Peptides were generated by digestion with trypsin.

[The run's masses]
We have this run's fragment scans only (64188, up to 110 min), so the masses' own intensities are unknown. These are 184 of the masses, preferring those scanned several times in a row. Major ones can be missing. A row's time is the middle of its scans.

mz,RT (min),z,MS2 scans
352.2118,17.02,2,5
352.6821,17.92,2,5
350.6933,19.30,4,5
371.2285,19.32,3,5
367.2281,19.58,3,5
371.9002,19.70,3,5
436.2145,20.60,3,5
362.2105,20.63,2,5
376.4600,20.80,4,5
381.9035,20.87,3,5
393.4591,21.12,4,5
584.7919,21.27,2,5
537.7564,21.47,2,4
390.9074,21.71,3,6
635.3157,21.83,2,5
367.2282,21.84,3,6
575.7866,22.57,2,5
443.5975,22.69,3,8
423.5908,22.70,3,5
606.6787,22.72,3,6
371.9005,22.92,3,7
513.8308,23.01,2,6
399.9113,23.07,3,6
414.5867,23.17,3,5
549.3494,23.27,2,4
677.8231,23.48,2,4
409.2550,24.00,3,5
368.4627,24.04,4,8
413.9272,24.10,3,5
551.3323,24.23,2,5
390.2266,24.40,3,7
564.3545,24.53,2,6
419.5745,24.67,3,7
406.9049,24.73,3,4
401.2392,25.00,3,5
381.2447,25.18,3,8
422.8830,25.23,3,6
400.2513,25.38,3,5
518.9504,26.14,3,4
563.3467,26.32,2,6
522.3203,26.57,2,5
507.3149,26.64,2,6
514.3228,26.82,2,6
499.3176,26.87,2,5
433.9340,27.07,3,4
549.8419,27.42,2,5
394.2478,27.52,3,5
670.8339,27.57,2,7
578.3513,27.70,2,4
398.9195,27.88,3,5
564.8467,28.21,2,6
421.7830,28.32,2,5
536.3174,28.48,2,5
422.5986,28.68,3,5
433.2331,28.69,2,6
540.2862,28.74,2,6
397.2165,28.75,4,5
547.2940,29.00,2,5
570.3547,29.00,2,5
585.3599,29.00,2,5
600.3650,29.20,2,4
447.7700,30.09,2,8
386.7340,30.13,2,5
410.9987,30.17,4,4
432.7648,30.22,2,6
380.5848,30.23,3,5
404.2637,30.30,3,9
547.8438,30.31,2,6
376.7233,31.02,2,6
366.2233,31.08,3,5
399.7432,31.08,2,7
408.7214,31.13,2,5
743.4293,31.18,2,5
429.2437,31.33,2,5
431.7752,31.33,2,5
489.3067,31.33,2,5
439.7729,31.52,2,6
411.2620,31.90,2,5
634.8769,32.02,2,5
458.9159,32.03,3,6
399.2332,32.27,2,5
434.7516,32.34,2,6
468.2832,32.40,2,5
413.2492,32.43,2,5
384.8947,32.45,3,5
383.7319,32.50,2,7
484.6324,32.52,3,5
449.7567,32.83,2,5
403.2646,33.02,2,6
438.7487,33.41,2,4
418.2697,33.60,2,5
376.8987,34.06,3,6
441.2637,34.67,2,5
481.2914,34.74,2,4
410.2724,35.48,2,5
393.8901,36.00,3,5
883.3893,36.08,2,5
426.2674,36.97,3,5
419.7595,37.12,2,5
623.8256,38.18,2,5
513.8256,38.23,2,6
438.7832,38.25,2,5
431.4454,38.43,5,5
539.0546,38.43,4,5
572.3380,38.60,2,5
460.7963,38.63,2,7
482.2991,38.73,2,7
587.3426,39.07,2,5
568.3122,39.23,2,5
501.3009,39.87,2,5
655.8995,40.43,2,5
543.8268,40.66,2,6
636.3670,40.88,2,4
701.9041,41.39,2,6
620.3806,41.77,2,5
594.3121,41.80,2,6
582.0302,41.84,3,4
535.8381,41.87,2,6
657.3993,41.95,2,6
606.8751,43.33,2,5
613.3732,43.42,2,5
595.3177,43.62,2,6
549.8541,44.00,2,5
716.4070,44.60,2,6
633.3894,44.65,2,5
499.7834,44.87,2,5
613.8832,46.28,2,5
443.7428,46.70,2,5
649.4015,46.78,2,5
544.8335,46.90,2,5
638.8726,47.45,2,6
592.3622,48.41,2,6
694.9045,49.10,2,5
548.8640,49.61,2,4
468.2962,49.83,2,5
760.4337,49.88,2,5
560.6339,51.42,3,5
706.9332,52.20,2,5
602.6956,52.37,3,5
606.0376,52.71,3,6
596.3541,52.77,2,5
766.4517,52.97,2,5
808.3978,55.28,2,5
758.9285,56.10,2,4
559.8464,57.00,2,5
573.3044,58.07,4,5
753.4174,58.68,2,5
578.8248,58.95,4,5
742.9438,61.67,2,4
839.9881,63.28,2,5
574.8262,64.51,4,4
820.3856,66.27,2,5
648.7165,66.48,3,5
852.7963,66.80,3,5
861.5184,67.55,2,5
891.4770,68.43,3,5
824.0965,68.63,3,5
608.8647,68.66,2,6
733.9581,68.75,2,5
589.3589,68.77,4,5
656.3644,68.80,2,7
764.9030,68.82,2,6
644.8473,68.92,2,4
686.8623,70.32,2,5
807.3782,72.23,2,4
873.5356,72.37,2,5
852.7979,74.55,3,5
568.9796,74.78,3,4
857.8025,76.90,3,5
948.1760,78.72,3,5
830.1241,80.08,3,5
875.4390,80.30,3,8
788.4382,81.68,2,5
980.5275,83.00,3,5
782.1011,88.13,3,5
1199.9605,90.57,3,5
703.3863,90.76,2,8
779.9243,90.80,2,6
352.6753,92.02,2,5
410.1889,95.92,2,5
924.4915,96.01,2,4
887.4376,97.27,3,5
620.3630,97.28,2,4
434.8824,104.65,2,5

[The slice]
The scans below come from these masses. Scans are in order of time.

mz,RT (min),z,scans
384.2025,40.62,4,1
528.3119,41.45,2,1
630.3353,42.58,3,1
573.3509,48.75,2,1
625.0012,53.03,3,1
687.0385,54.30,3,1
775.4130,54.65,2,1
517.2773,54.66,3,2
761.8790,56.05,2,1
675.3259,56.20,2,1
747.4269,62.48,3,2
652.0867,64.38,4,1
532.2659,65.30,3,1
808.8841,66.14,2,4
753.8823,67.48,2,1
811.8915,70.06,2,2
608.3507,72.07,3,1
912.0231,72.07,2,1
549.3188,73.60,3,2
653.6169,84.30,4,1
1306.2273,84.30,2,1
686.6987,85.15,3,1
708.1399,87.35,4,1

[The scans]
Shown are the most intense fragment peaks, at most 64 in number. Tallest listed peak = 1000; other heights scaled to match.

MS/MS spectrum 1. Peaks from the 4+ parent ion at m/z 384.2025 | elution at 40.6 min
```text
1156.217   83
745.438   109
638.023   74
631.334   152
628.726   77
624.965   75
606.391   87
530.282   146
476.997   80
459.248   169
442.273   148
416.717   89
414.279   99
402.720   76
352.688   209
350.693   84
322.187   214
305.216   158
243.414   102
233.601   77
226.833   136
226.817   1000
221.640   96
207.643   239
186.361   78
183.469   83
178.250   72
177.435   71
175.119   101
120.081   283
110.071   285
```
Best candidate: [TMTpro]-HFDQATAHFR - 0.99
Fragment assignments: [(110.071, "immonium H"), (120.081, "immonium F"), (175.119, "y1"), (177.435, "y4^3"), (221.640, "b1^2"), (305.216, "whole tag"), (322.187, "y2"), (352.688, "b3^2"), (414.279, "a1"), (416.717, "b4^2"), (442.273, "b1"), (459.248, "y3"), (530.282, "y4"), (631.334, "y5")]

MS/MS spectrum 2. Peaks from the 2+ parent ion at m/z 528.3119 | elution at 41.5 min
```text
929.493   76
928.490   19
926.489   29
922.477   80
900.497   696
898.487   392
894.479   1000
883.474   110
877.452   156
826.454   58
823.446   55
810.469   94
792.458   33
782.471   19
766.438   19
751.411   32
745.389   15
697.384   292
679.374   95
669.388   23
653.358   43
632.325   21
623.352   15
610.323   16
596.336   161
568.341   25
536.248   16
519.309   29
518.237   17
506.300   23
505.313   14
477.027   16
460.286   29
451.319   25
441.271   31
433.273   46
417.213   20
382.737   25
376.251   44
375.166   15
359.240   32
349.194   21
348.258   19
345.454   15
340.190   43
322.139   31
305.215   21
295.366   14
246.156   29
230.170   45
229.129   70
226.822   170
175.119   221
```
Best candidate: [TMTpro]-AGYTIAR - 0.99
Fragment assignments: [(175.119, "y1"), (229.129, "y2-17"), (246.156, "y2"), (305.215, "whole tag"), (322.139, "int GYT"), (348.258, "a1"), (359.240, "y3"), (376.251, "b1"), (433.273, "b2"), (460.286, "y4"), (519.309, "precursor-18^2"), (568.341, "a3"), (596.336, "b3"), (623.352, "y5"), (669.388, "a4"), (679.374, "b4-18"), (697.384, "b4"), (782.471, "a5"), (792.458, "b5-18"), (810.469, "b5")]

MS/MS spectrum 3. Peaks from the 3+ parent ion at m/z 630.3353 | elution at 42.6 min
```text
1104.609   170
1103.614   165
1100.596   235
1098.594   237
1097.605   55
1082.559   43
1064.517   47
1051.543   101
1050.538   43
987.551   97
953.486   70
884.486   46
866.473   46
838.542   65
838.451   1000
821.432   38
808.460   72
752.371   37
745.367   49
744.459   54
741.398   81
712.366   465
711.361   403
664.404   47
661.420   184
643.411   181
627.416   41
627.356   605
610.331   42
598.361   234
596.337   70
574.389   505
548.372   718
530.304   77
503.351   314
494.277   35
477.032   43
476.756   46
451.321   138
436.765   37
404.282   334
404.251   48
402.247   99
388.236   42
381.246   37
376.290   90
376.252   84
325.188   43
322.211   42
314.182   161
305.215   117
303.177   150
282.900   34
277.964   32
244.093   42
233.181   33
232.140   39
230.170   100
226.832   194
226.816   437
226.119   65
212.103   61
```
Best candidate: [TMTpro]-VVASM[Oxidation]QDPNPQVAGR - 0.99
Fragment assignments: [(212.103, "int PN"), (226.119, "int PQ"), (232.140, "y2"), (244.093, "int QD"), (303.177, "y3"), (305.215, "whole tag"), (314.182, "y6^2"), (325.188, "int PQV"), (376.290, "a1"), (402.247, "y4"), (404.282, "b1"), (503.351, "b2"), (530.304, "y5"), (574.389, "b3"), (610.331, "y6-17"), (627.356, "y6"), (643.411, "b4-18"), (661.420, "b4"), (741.398, "y7"), (744.459, "b5-64"), (808.460, "b5"), (821.432, "y8-17"), (838.451, "y8"), (953.486, "y9"), (1051.543, "b7"), (1064.517, "y10-17")]

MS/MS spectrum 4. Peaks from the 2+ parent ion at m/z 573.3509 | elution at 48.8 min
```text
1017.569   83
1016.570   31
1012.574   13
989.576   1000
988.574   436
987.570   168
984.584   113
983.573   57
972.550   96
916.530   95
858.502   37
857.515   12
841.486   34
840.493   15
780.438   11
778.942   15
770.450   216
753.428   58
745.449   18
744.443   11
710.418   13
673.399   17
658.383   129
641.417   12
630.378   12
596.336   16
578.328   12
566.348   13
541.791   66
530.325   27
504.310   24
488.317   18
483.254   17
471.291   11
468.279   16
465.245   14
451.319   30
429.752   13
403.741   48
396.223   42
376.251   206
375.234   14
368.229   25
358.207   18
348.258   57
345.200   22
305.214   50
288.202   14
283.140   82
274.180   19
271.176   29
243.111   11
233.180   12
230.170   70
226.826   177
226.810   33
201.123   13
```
Best candidate: [TMTpro]-APGQISIR - 0.99
Fragment assignments: [(271.176, "y2-17"), (283.140, "int PGQ"), (288.202, "y2"), (305.214, "whole tag"), (348.258, "a1"), (358.207, "y3-17"), (375.234, "y3"), (376.251, "b1"), (396.223, "int PGQI"), (471.291, "y4-17"), (483.254, "int PGQIS"), (488.317, "y4"), (530.325, "b3"), (596.336, "int PGQISI"), (658.383, "b4"), (673.399, "y6"), (753.428, "y7-17"), (770.450, "y7"), (840.493, "b6-18"), (858.502, "b6")]

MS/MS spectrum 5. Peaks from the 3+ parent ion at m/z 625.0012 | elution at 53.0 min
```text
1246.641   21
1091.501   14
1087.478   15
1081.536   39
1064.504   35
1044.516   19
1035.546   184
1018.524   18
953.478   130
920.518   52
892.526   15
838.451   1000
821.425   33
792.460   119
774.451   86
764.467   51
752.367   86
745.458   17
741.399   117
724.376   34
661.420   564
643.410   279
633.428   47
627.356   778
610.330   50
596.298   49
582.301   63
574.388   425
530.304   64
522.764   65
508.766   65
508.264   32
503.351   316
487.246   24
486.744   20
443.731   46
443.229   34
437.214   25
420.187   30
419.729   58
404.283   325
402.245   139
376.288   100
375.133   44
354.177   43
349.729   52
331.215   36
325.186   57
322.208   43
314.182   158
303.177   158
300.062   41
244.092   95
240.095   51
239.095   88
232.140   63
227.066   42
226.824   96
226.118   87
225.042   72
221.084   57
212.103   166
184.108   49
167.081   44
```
Against scan 3, the neutral mass is about 16.00 Da lighter. Shared peaks include that scan's y3, y4, y5, y6, y6^2, y7, y8 and y9. Moved by the same mass: that scan's b5 to 792.460, b7 to 1035.546.
Best candidate: [TMTpro]-VVASMQDPNPQVAGR - 0.99
Fragment assignments: [(184.108, "int PN-28"), (212.103, "int PN"), (226.118, "int PQ"), (232.140, "y2"), (244.092, "int QD"), (303.177, "y3"), (314.182, "y6^2"), (325.186, "int PQV"), (375.133, "int MQD"), (376.288, "a1"), (402.245, "y4"), (404.283, "b1"), (419.729, "y8^2"), (437.214, "int PNPQ"), (503.351, "b2"), (530.304, "y5"), (574.388, "b3"), (610.330, "y6-17"), (627.356, "y6"), (633.428, "a4"), (643.410, "b4-18"), (661.420, "b4"), (724.376, "y7-17"), (741.399, "y7"), (764.467, "a5"), (774.451, "b5-18"), (792.460, "b5"), (821.425, "y8-17"), (838.451, "y8"), (892.526, "a6"), (920.518, "b6"), (953.478, "y9"), (1018.524, "b7-17"), (1035.546, "b7"), (1064.504, "y10-17"), (1081.536, "y10"), (1246.641, "b9")]

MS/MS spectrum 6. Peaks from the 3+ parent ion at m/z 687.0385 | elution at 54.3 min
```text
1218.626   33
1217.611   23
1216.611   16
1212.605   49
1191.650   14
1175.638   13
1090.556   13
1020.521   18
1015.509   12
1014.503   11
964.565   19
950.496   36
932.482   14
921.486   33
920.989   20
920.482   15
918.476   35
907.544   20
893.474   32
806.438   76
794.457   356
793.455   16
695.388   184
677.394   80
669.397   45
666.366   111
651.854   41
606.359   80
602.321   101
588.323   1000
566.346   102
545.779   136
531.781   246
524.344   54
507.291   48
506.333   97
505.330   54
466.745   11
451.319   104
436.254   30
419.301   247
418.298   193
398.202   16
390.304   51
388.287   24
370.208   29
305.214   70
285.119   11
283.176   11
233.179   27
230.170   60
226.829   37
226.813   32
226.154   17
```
Best candidate: [TMTpro]-MAVAESGMGIIEDK[TMTpro] - 0.99
Fragment assignments: [(305.214, "whole tag"), (436.254, "b1"), (451.319, "y1"), (507.291, "b2"), (566.346, "y2"), (606.359, "b3"), (677.394, "b4"), (695.388, "y3"), (806.438, "b5"), (893.474, "b6"), (932.482, "b7-18"), (950.496, "b7")]

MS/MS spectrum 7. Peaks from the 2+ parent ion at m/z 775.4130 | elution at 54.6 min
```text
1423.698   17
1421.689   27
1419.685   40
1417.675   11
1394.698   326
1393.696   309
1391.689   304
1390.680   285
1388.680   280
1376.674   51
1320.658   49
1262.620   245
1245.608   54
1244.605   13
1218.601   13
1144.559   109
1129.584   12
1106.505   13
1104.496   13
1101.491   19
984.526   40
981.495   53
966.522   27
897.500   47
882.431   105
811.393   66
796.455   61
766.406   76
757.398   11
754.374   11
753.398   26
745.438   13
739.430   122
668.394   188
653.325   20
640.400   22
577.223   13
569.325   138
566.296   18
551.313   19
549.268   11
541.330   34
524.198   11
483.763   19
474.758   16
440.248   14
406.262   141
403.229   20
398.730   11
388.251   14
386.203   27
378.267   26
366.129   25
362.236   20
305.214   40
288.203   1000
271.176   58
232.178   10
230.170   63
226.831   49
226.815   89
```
Best candidate: [TMTpro]-TYVAGTSYDLR - 0.99
Fragment assignments: [(271.176, "y2-17"), (288.203, "y2"), (305.214, "whole tag"), (366.129, "int SYD"), (378.267, "a1"), (386.203, "y3-17"), (403.229, "y3"), (406.262, "b1"), (541.330, "a2"), (549.268, "y4-17"), (551.313, "b2-18"), (566.296, "y4"), (569.325, "b2"), (640.400, "a3"), (653.325, "y5"), (668.394, "b3"), (739.430, "b4"), (754.374, "y6"), (766.406, "precursor-18^2"), (796.455, "b5"), (811.393, "y7"), (882.431, "y8"), (897.500, "b6"), (966.522, "b7-18"), (981.495, "y9"), (984.526, "b7"), (1129.584, "b8-18"), (1144.559, "y10"), (1244.605, "b9-18"), (1262.620, "b9")]

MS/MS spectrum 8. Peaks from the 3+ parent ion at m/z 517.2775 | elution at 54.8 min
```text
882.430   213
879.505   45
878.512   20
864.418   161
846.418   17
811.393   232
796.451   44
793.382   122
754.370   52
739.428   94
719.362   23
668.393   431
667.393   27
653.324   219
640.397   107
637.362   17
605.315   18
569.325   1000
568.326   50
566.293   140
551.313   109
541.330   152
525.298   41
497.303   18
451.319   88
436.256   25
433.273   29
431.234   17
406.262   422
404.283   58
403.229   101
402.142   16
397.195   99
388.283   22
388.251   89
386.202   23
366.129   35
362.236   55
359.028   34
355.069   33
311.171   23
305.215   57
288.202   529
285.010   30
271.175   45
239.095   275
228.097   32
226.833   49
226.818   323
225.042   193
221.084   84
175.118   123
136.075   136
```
Same neutral mass as scan 7, in a different charge state and at about the same time. Shared peaks include that scan's b5, y2, y3, y4, y5, y6, y7 and y8.
Best candidate: [TMTpro]-TYVAGTSYDLR - 0.99
Fragment assignments: [(136.075, "immonium Y"), (175.118, "y1"), (271.175, "y2-17"), (288.202, "y2"), (305.215, "whole tag"), (366.129, "int SYD"), (386.202, "y3-17"), (397.195, "y7-18^2"), (403.229, "y3"), (406.262, "b1"), (541.330, "a2"), (551.313, "b2-18"), (566.293, "y4"), (569.325, "b2"), (640.397, "a3"), (653.324, "y5"), (668.393, "b3"), (739.428, "b4"), (754.370, "y6"), (793.382, "y7-18"), (796.451, "b5"), (811.393, "y7"), (864.418, "y8-18"), (882.430, "y8")]

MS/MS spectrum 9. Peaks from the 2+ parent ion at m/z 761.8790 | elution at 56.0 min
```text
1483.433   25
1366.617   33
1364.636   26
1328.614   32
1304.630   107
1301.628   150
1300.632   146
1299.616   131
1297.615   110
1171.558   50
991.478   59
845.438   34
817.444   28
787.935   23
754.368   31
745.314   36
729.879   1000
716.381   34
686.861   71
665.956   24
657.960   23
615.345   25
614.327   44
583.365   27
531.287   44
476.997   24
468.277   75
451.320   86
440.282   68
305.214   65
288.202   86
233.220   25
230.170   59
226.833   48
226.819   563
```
Best candidate: [TMTpro]-YFTEM[Oxidation]GGEIR - 0.90
Fragment assignments: [(288.202, "y2"), (305.214, "whole tag"), (440.282, "a1"), (468.277, "b1"), (531.287, "y5"), (614.327, "y6-64"), (615.345, "b2"), (729.879, "precursor-64^2"), (817.444, "a4"), (845.438, "b4"), (991.478, "y9-64"), (1171.558, "b8-64")]

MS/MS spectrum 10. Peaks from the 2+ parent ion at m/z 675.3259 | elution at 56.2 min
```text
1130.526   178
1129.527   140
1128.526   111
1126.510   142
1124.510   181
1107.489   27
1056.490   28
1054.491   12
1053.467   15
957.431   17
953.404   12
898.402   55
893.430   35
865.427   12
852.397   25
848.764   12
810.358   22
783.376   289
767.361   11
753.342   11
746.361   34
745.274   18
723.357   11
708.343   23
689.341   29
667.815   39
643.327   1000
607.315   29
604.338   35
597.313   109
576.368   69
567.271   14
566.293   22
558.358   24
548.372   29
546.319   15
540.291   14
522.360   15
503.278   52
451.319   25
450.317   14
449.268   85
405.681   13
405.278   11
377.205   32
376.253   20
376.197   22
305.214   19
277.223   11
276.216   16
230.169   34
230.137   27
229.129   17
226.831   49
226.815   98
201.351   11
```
Best candidate: [TMTpro]-M[Oxidation]DGEGFFAR - 0.99
Fragment assignments: [(229.129, "y2-17"), (305.214, "whole tag"), (376.197, "y3-17"), (503.278, "b2-64"), (540.291, "y4"), (567.271, "b2"), (597.313, "y5"), (643.327, "precursor-64^2"), (689.341, "b4-64"), (708.343, "y6-18"), (746.361, "b5-64"), (753.342, "b4"), (783.376, "y7"), (810.358, "b5"), (893.430, "b6-64"), (898.402, "y8"), (957.431, "b6")]

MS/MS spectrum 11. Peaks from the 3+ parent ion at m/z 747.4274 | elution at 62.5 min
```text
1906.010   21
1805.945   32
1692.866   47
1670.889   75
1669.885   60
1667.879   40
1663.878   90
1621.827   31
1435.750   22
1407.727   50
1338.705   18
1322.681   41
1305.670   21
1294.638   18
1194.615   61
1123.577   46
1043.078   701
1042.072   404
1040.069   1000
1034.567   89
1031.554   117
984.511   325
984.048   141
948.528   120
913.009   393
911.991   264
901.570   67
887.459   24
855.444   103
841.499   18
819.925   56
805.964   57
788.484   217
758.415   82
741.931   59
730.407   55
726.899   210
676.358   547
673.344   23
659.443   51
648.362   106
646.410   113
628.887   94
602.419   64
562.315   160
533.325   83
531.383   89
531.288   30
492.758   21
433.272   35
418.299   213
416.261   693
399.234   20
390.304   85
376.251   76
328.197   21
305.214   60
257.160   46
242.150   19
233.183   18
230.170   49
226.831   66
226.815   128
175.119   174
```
Best candidate: [TMTpro]-IIAGEIQARPEQVDAAVR - 0.99
Fragment assignments: [(175.119, "y1"), (242.150, "int IQ"), (257.160, "y2-17"), (305.214, "whole tag"), (328.197, "y3-17"), (390.304, "a1"), (399.234, "y4-17"), (416.261, "y4"), (418.299, "b1"), (492.758, "y9^2"), (531.288, "y5"), (531.383, "b2"), (602.419, "b3"), (628.887, "b9^2"), (659.443, "b4"), (726.899, "y13^2"), (741.931, "b11^2"), (758.415, "y7"), (788.484, "b5"), (805.964, "b12^2"), (819.925, "y15^2"), (855.444, "y16^2"), (887.459, "y8"), (901.570, "b6"), (911.991, "y17^2"), (913.009, "b14^2"), (948.528, "b15^2"), (984.048, "b16^2"), (984.511, "y9"), (1123.577, "y10-17"), (1194.615, "y11-17"), (1322.681, "y12-17"), (1621.827, "y15-17"), (1692.866, "y16-17"), (1805.945, "y17-17")]

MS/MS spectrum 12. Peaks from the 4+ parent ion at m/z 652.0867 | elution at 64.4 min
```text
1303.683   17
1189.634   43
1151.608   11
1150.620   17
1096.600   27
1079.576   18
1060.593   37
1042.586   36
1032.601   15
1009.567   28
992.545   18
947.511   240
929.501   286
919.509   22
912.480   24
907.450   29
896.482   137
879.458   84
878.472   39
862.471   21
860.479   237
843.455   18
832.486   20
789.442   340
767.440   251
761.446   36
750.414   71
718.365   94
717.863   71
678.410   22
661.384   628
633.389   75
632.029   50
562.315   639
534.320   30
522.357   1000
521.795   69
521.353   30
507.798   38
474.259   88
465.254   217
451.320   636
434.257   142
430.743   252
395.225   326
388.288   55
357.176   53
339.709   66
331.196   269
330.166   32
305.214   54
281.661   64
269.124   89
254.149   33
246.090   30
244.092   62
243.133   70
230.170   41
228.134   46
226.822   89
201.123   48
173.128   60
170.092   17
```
Best candidate: [TMTpro]-LDQAGRPYNEGEQVVIGGNER - 0.90
Fragment assignments: [(305.214, "whole tag"), (521.795, "b7^2"), (633.389, "a3"), (661.384, "b3"), (761.446, "a5"), (789.442, "b5"), (843.455, "y8"), (1042.586, "b7"), (1151.608, "b19^2")]
Probably co-isolated: [TMTpro]-EQVQASLENMAK[TMTpro] [z=3] - y1 451.320, y2 522.357, b2 562.315, y4 767.440, b5 860.479, y5 896.482, b6 947.511, y6 1009.567, b7 1060.593, y7 1096.600, b8 1189.634, b9 1303.683

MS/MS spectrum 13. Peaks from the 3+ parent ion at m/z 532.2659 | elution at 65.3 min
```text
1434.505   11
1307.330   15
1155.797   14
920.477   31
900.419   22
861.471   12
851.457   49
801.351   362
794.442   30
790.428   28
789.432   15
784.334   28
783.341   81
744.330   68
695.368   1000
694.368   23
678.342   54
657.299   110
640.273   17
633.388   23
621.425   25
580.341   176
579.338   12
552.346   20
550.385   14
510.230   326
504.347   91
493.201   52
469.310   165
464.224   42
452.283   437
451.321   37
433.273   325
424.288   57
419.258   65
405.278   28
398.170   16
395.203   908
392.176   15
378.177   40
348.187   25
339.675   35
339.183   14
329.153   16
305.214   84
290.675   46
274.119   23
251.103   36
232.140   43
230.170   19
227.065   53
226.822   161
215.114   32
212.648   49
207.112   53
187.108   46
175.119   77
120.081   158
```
Best candidate: [TMTpro]-FQDVGSFDYGR - 0.99
Fragment assignments: [(120.081, "immonium F"), (175.119, "y1"), (215.114, "y2-17"), (232.140, "y2"), (305.214, "whole tag"), (329.153, "y5^2"), (378.177, "y3-17"), (392.176, "y7-18^2"), (395.203, "y3"), (424.288, "a1"), (452.283, "b1"), (493.201, "y4-17"), (510.230, "y4"), (552.346, "a2"), (580.341, "b2"), (640.273, "y5-17"), (657.299, "y5"), (678.342, "b3-17"), (695.368, "b3"), (744.330, "y6"), (783.341, "y7-18"), (794.442, "b4"), (801.351, "y7"), (851.457, "b5"), (900.419, "y8"), (920.477, "b6-18")]

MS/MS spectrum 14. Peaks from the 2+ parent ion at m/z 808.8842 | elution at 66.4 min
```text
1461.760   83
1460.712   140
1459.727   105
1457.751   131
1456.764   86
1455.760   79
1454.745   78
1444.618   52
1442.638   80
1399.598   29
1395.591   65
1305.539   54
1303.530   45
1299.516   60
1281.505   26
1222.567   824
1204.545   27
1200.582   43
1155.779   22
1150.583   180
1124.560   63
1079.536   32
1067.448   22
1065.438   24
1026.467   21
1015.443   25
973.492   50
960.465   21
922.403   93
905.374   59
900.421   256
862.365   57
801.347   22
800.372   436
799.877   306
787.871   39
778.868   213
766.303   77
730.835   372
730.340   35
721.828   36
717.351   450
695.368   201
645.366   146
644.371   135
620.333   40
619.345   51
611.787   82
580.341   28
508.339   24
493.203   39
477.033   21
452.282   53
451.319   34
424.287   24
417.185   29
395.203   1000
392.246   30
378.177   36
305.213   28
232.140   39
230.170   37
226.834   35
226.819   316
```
Against scan 13, the neutral mass is about 21.98 Da heavier. Recurring here: scan 13's b1, b2, y2, y3, y7 and y8. Shifted by that mass: scan 13's b3 to 717.351.
Best candidate: [TMTpro]-FQDVGSFDYGR plus a sodium ion in place of a proton (+21.982 Da), site not determined - 0.90
Fragment assignments: [(232.140, "y2"), (305.213, "whole tag"), (378.177, "y3-17"), (395.203, "y3"), (424.287, "a1"), (452.282, "b1"), (493.203, "y4-17"), (580.341, "b2"), (717.351, "b3"), (799.877, "precursor-18^2"), (800.372, "precursor-17^2"), (801.347, "y7"), (900.421, "y8"), (960.465, "b6"), (1204.545, "b8-18"), (1222.567, "b8"), (1442.638, "b10")]

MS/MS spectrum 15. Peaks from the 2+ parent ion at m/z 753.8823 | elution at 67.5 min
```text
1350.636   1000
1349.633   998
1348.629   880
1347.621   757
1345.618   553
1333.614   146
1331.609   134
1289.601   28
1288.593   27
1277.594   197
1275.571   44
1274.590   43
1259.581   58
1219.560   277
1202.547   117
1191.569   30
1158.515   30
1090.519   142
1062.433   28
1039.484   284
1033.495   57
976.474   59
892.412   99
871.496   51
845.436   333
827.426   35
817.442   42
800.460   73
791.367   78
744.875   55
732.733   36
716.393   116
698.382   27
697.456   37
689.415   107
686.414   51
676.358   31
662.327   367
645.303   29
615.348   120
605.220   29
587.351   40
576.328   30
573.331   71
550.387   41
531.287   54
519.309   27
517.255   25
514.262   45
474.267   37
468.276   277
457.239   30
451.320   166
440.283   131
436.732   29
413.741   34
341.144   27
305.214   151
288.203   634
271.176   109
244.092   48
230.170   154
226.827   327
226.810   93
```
Compared with scan 9, the neutral mass is about 15.99 Da lighter. Shared peaks include that scan's b1, b2, b4, y2 and y5.
Best candidate: [TMTpro]-YFTEMGGEIR - 0.99
Fragment assignments: [(244.092, "int GGE"), (271.176, "y2-17"), (288.203, "y2"), (305.214, "whole tag"), (440.283, "a1"), (457.239, "y4-17"), (468.276, "b1"), (474.267, "y4"), (514.262, "y5-17"), (531.287, "y5"), (587.351, "a2"), (615.348, "b2"), (645.303, "y6-17"), (662.327, "y6"), (698.382, "b3-18"), (716.393, "b3"), (744.875, "precursor-18^2"), (791.367, "y7"), (817.442, "a4"), (827.426, "b4-18"), (845.436, "b4"), (892.412, "y8"), (976.474, "b5"), (1033.495, "b6"), (1039.484, "y9"), (1090.519, "b7"), (1191.569, "a8"), (1219.560, "b8")]

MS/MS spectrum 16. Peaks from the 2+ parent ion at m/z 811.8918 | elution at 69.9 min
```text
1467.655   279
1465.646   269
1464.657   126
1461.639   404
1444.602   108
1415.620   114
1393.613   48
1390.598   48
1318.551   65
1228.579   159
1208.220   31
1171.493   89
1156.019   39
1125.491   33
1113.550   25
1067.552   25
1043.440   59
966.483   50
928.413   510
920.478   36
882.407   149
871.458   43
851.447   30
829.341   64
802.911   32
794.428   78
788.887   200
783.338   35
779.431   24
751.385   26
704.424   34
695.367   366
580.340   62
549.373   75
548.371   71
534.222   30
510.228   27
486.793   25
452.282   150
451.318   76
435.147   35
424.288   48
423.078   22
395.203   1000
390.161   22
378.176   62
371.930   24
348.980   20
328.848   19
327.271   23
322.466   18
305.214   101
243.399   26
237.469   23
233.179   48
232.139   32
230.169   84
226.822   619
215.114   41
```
Compared with scan 13, this peptide measures about 27.99 Da heavier. The peaks in common include scan 13's b1, b2, b3, b4, b5, y2, y3 and y4. Shifted by that mass: scan 13's y7 to 829.341, y8 to 928.413.
Best candidate: [TMTpro]-FQDVGS[Formyl]FDYGR - 0.90
Fragment assignments: [(215.114, "y2-17"), (232.139, "y2"), (305.214, "whole tag"), (378.176, "y3-17"), (395.203, "y3"), (424.288, "a1"), (435.147, "int GS[Formyl]FD"), (452.282, "b1"), (510.228, "y4"), (580.340, "b2"), (695.367, "b3"), (794.428, "b4"), (829.341, "y7"), (851.447, "b5"), (928.413, "y8"), (966.483, "b6"), (1043.440, "y9"), (1113.550, "b7"), (1171.493, "y10"), (1228.579, "b8")]

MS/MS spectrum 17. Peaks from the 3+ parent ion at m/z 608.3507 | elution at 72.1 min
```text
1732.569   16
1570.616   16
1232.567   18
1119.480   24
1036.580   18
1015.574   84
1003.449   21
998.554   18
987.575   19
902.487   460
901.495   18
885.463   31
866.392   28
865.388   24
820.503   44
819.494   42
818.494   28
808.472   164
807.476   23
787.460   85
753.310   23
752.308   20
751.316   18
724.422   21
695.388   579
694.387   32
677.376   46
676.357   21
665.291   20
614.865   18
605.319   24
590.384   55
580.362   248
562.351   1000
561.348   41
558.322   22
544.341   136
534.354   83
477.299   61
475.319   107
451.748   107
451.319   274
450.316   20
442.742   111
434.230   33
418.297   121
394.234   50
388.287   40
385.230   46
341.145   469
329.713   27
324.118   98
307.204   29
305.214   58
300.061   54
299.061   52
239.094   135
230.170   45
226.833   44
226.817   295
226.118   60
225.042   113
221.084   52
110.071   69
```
Best candidate: [TMTpro]-LGSPQDLIDEK[TMTpro] - 0.99
Fragment assignments: [(226.118, "int PQ"), (305.214, "whole tag"), (341.145, "int PQD"), (418.297, "b1"), (451.319, "y1"), (475.319, "b2"), (534.354, "a3"), (544.341, "b3-18"), (562.351, "b3"), (580.362, "y2"), (677.376, "y3-18"), (695.388, "y3"), (787.460, "b5"), (808.472, "y4"), (885.463, "b6-17"), (902.487, "b6"), (987.575, "a7"), (998.554, "b7-17"), (1015.574, "b7"), (1036.580, "y6")]

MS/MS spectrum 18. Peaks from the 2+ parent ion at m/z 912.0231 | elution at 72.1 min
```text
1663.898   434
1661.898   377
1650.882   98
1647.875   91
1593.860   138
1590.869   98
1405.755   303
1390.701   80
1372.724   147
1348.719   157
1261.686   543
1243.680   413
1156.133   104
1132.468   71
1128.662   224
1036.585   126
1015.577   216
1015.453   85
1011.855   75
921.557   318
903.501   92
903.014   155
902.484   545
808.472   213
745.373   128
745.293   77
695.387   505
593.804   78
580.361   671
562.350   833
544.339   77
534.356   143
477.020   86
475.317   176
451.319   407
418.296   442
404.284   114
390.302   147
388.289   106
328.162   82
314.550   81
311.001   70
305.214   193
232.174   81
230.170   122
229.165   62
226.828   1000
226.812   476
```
Same neutral mass as scan 17, at another charge and at about the same time. Recurring here: scan 17's b3, b6, b7, y1, y2, y3, y4 and y6.
Best candidate: [TMTpro]-LGSPQDLIDEK[TMTpro] - 0.99
Fragment assignments: [(305.214, "whole tag"), (390.302, "a1"), (418.296, "b1"), (451.319, "y1"), (475.317, "b2"), (534.356, "a3"), (544.339, "b3-18"), (562.350, "b3"), (580.361, "y2"), (695.387, "y3"), (808.472, "y4"), (902.484, "b6"), (903.014, "precursor-18^2"), (903.501, "precursor-17^2"), (921.557, "y5"), (1015.577, "b7"), (1036.585, "y6"), (1128.662, "b8"), (1243.680, "b9"), (1261.686, "y8"), (1348.719, "y9"), (1372.724, "b10"), (1405.755, "y10")]

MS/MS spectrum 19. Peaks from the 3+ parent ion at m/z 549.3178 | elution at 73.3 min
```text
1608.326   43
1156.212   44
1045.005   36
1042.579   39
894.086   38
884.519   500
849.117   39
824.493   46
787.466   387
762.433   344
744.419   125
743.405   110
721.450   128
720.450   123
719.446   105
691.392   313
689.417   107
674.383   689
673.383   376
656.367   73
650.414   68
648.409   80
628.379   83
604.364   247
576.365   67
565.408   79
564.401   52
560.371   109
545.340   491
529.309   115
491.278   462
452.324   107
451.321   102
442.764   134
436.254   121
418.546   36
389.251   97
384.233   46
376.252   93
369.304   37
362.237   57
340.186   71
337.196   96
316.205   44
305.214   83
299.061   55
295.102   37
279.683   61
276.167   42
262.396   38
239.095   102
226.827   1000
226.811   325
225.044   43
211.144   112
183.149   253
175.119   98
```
Best candidate: [TMTpro]-GELSAPLEGVITR - 0.99
Fragment assignments: [(175.119, "y1"), (183.149, "int PL-28"), (211.144, "int PL"), (276.167, "y2"), (305.214, "whole tag"), (340.186, "int PLE"), (362.237, "b1"), (389.251, "y3"), (442.764, "y8^2"), (491.278, "b2"), (545.340, "y5"), (576.365, "a3"), (604.364, "b3"), (656.367, "y6-18"), (673.383, "b4-18"), (674.383, "y6"), (691.392, "b4"), (744.419, "b5-18"), (762.433, "b5"), (787.466, "y7"), (884.519, "y8")]
Probably co-isolated: [TMTpro]-LAAETIDVSLPGR [z=3] - y5 529.309, b3 560.371, y6 628.379, b4 689.417, y7 743.405

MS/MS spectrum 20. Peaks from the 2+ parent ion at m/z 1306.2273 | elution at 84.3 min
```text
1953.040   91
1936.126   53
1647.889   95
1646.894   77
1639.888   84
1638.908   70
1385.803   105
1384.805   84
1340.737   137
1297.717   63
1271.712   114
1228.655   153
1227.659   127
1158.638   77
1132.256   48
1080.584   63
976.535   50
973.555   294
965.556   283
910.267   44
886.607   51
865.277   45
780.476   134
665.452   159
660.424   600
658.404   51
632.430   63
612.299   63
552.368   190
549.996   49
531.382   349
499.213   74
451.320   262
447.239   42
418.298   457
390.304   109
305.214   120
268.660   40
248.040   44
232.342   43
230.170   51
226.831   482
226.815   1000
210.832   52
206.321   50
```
Best candidate: [TMTpro]-LIEPTDGQIIFDGQDITK[TMTpro] - 0.99
Fragment assignments: [(305.214, "whole tag"), (390.304, "a1"), (418.298, "b1"), (451.320, "y1"), (499.213, "int PTDGQ"), (531.382, "b2"), (552.368, "y2"), (612.299, "int PTDGQI"), (632.430, "a3"), (660.424, "b3"), (665.452, "y3"), (780.476, "y4"), (965.556, "y6"), (973.555, "b6"), (1080.584, "y7"), (1158.638, "b8"), (1227.659, "y8"), (1228.655, "y8 iso1"), (1271.712, "b9"), (1297.717, "precursor-17^2"), (1340.737, "y9"), (1384.805, "b10"), (1385.803, "b10 iso1"), (1638.908, "y12"), (1646.894, "b12"), (1647.889, "b12 iso1")]

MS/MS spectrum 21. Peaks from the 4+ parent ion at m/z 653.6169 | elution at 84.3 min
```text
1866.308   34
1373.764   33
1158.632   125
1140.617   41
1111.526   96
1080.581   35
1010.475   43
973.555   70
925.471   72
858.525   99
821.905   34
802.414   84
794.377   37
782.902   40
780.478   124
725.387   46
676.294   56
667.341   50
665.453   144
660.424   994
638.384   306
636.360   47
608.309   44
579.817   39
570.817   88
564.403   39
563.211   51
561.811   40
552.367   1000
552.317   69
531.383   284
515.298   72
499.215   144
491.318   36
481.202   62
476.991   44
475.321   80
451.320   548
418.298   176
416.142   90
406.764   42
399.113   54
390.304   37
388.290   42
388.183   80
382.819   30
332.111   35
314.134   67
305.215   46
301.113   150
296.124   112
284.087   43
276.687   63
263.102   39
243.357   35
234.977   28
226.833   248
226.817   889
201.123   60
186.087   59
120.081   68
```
The same neutral mass as scan 20, at another charge and at about the same time. Recurring here: that scan's b3, b6, b8, y1, y2, y3, y4 and y7.
Best candidate: [TMTpro]-LIEPTDGQIIFDGQDITK[TMTpro] - 0.99
Fragment assignments: [(120.081, "immonium F"), (186.087, "int GQ"), (263.102, "int FD"), (276.687, "y2^2"), (296.124, "int PTD-18"), (301.113, "int DGQ"), (305.215, "whole tag"), (314.134, "int PTD"), (390.304, "a1"), (416.142, "int DGQD"), (418.298, "b1"), (451.320, "y1"), (499.215, "int PTDGQ"), (531.383, "b2"), (552.367, "y2"), (660.424, "b3"), (665.453, "y3"), (780.478, "y4"), (858.525, "b5"), (973.555, "b6"), (1080.581, "y7"), (1140.617, "b8-18"), (1158.632, "b8")]

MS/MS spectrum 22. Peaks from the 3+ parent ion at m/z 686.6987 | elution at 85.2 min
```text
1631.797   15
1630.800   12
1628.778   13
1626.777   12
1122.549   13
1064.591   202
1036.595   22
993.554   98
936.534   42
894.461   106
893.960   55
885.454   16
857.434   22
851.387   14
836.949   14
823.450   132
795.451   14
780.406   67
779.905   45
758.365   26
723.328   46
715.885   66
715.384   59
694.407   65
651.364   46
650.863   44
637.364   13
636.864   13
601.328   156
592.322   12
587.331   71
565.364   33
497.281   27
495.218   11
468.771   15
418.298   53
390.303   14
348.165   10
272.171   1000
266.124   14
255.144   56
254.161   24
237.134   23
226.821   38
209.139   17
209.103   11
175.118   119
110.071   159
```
Best candidate: [TMTpro]-LFEELGAHVEELDPR - 0.99
Fragment assignments: [(110.071, "immonium H"), (175.118, "y1"), (209.103, "int AH"), (209.139, "int HV-28"), (237.134, "int HV"), (254.161, "y2-18"), (255.144, "y2-17"), (266.124, "int GAH"), (272.171, "y2"), (390.303, "a1"), (418.298, "b1"), (495.218, "int HVEE"), (565.364, "b2"), (592.322, "b8-18^2"), (601.328, "b8^2"), (650.863, "b9^2"), (651.364, "b9^2 iso1"), (694.407, "b3"), (715.384, "b10^2"), (715.885, "b10^2 iso1"), (758.365, "y6"), (779.905, "b11^2"), (780.406, "b11^2 iso1"), (795.451, "a4"), (823.450, "b4"), (857.434, "y7"), (893.960, "b13^2"), (894.461, "b13^2 iso1"), (936.534, "b5"), (993.554, "b6"), (1036.595, "a7"), (1064.591, "b7"), (1122.549, "y10")]

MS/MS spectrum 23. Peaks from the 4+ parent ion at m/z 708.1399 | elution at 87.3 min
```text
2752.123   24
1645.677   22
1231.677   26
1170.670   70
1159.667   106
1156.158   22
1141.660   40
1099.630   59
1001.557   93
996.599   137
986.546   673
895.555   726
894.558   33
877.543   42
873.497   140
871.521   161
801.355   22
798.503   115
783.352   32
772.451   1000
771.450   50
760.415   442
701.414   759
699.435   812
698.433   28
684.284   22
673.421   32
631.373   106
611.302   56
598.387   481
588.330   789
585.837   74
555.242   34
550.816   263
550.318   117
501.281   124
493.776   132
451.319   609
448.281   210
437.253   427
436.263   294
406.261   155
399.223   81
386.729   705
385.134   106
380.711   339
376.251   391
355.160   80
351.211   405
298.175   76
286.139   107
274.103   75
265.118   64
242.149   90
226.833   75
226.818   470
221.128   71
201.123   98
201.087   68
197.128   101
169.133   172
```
Best candidate: unknown

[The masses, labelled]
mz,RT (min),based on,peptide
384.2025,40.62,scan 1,[TMTpro]-HFDQATAHFR
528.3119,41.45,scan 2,[TMTpro]-AGYTIAR
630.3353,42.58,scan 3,[TMTpro]-VVASM[Oxidation]QDPNPQVAGR
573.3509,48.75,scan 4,[TMTpro]-APGQISIR
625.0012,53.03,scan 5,[TMTpro]-VVASMQDPNPQVAGR
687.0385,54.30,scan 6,[TMTpro]-MAVAESGMGIIEDK[TMTpro]
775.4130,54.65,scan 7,[TMTpro]-TYVAGTSYDLR
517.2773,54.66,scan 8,[TMTpro]-TYVAGTSYDLR
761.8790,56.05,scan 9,[TMTpro]-YFTEM[Oxidation]GGEIR
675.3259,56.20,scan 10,[TMTpro]-M[Oxidation]DGEGFFAR
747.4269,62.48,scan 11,[TMTpro]-IIAGEIQARPEQVDAAVR
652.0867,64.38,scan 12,[TMTpro]-LDQAGRPYNEGEQVVIGGNER
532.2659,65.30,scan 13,[TMTpro]-FQDVGSFDYGR
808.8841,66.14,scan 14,"[TMTpro]-FQDVGSFDYGR plus a sodium ion in place of a proton (+21.982 Da), site not determined"
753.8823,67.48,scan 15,[TMTpro]-YFTEMGGEIR
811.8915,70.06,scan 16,[TMTpro]-FQDVGS[Formyl]FDYGR
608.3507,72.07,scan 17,[TMTpro]-LGSPQDLIDEK[TMTpro]
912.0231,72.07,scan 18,[TMTpro]-LGSPQDLIDEK[TMTpro]
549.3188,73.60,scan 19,[TMTpro]-GELSAPLEGVITR
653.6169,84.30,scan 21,[TMTpro]-LIEPTDGQIIFDGQDITK[TMTpro]
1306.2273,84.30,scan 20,[TMTpro]-LIEPTDGQIIFDGQDITK[TMTpro]
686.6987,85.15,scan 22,[TMTpro]-LFEELGAHVEELDPR
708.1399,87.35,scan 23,unknown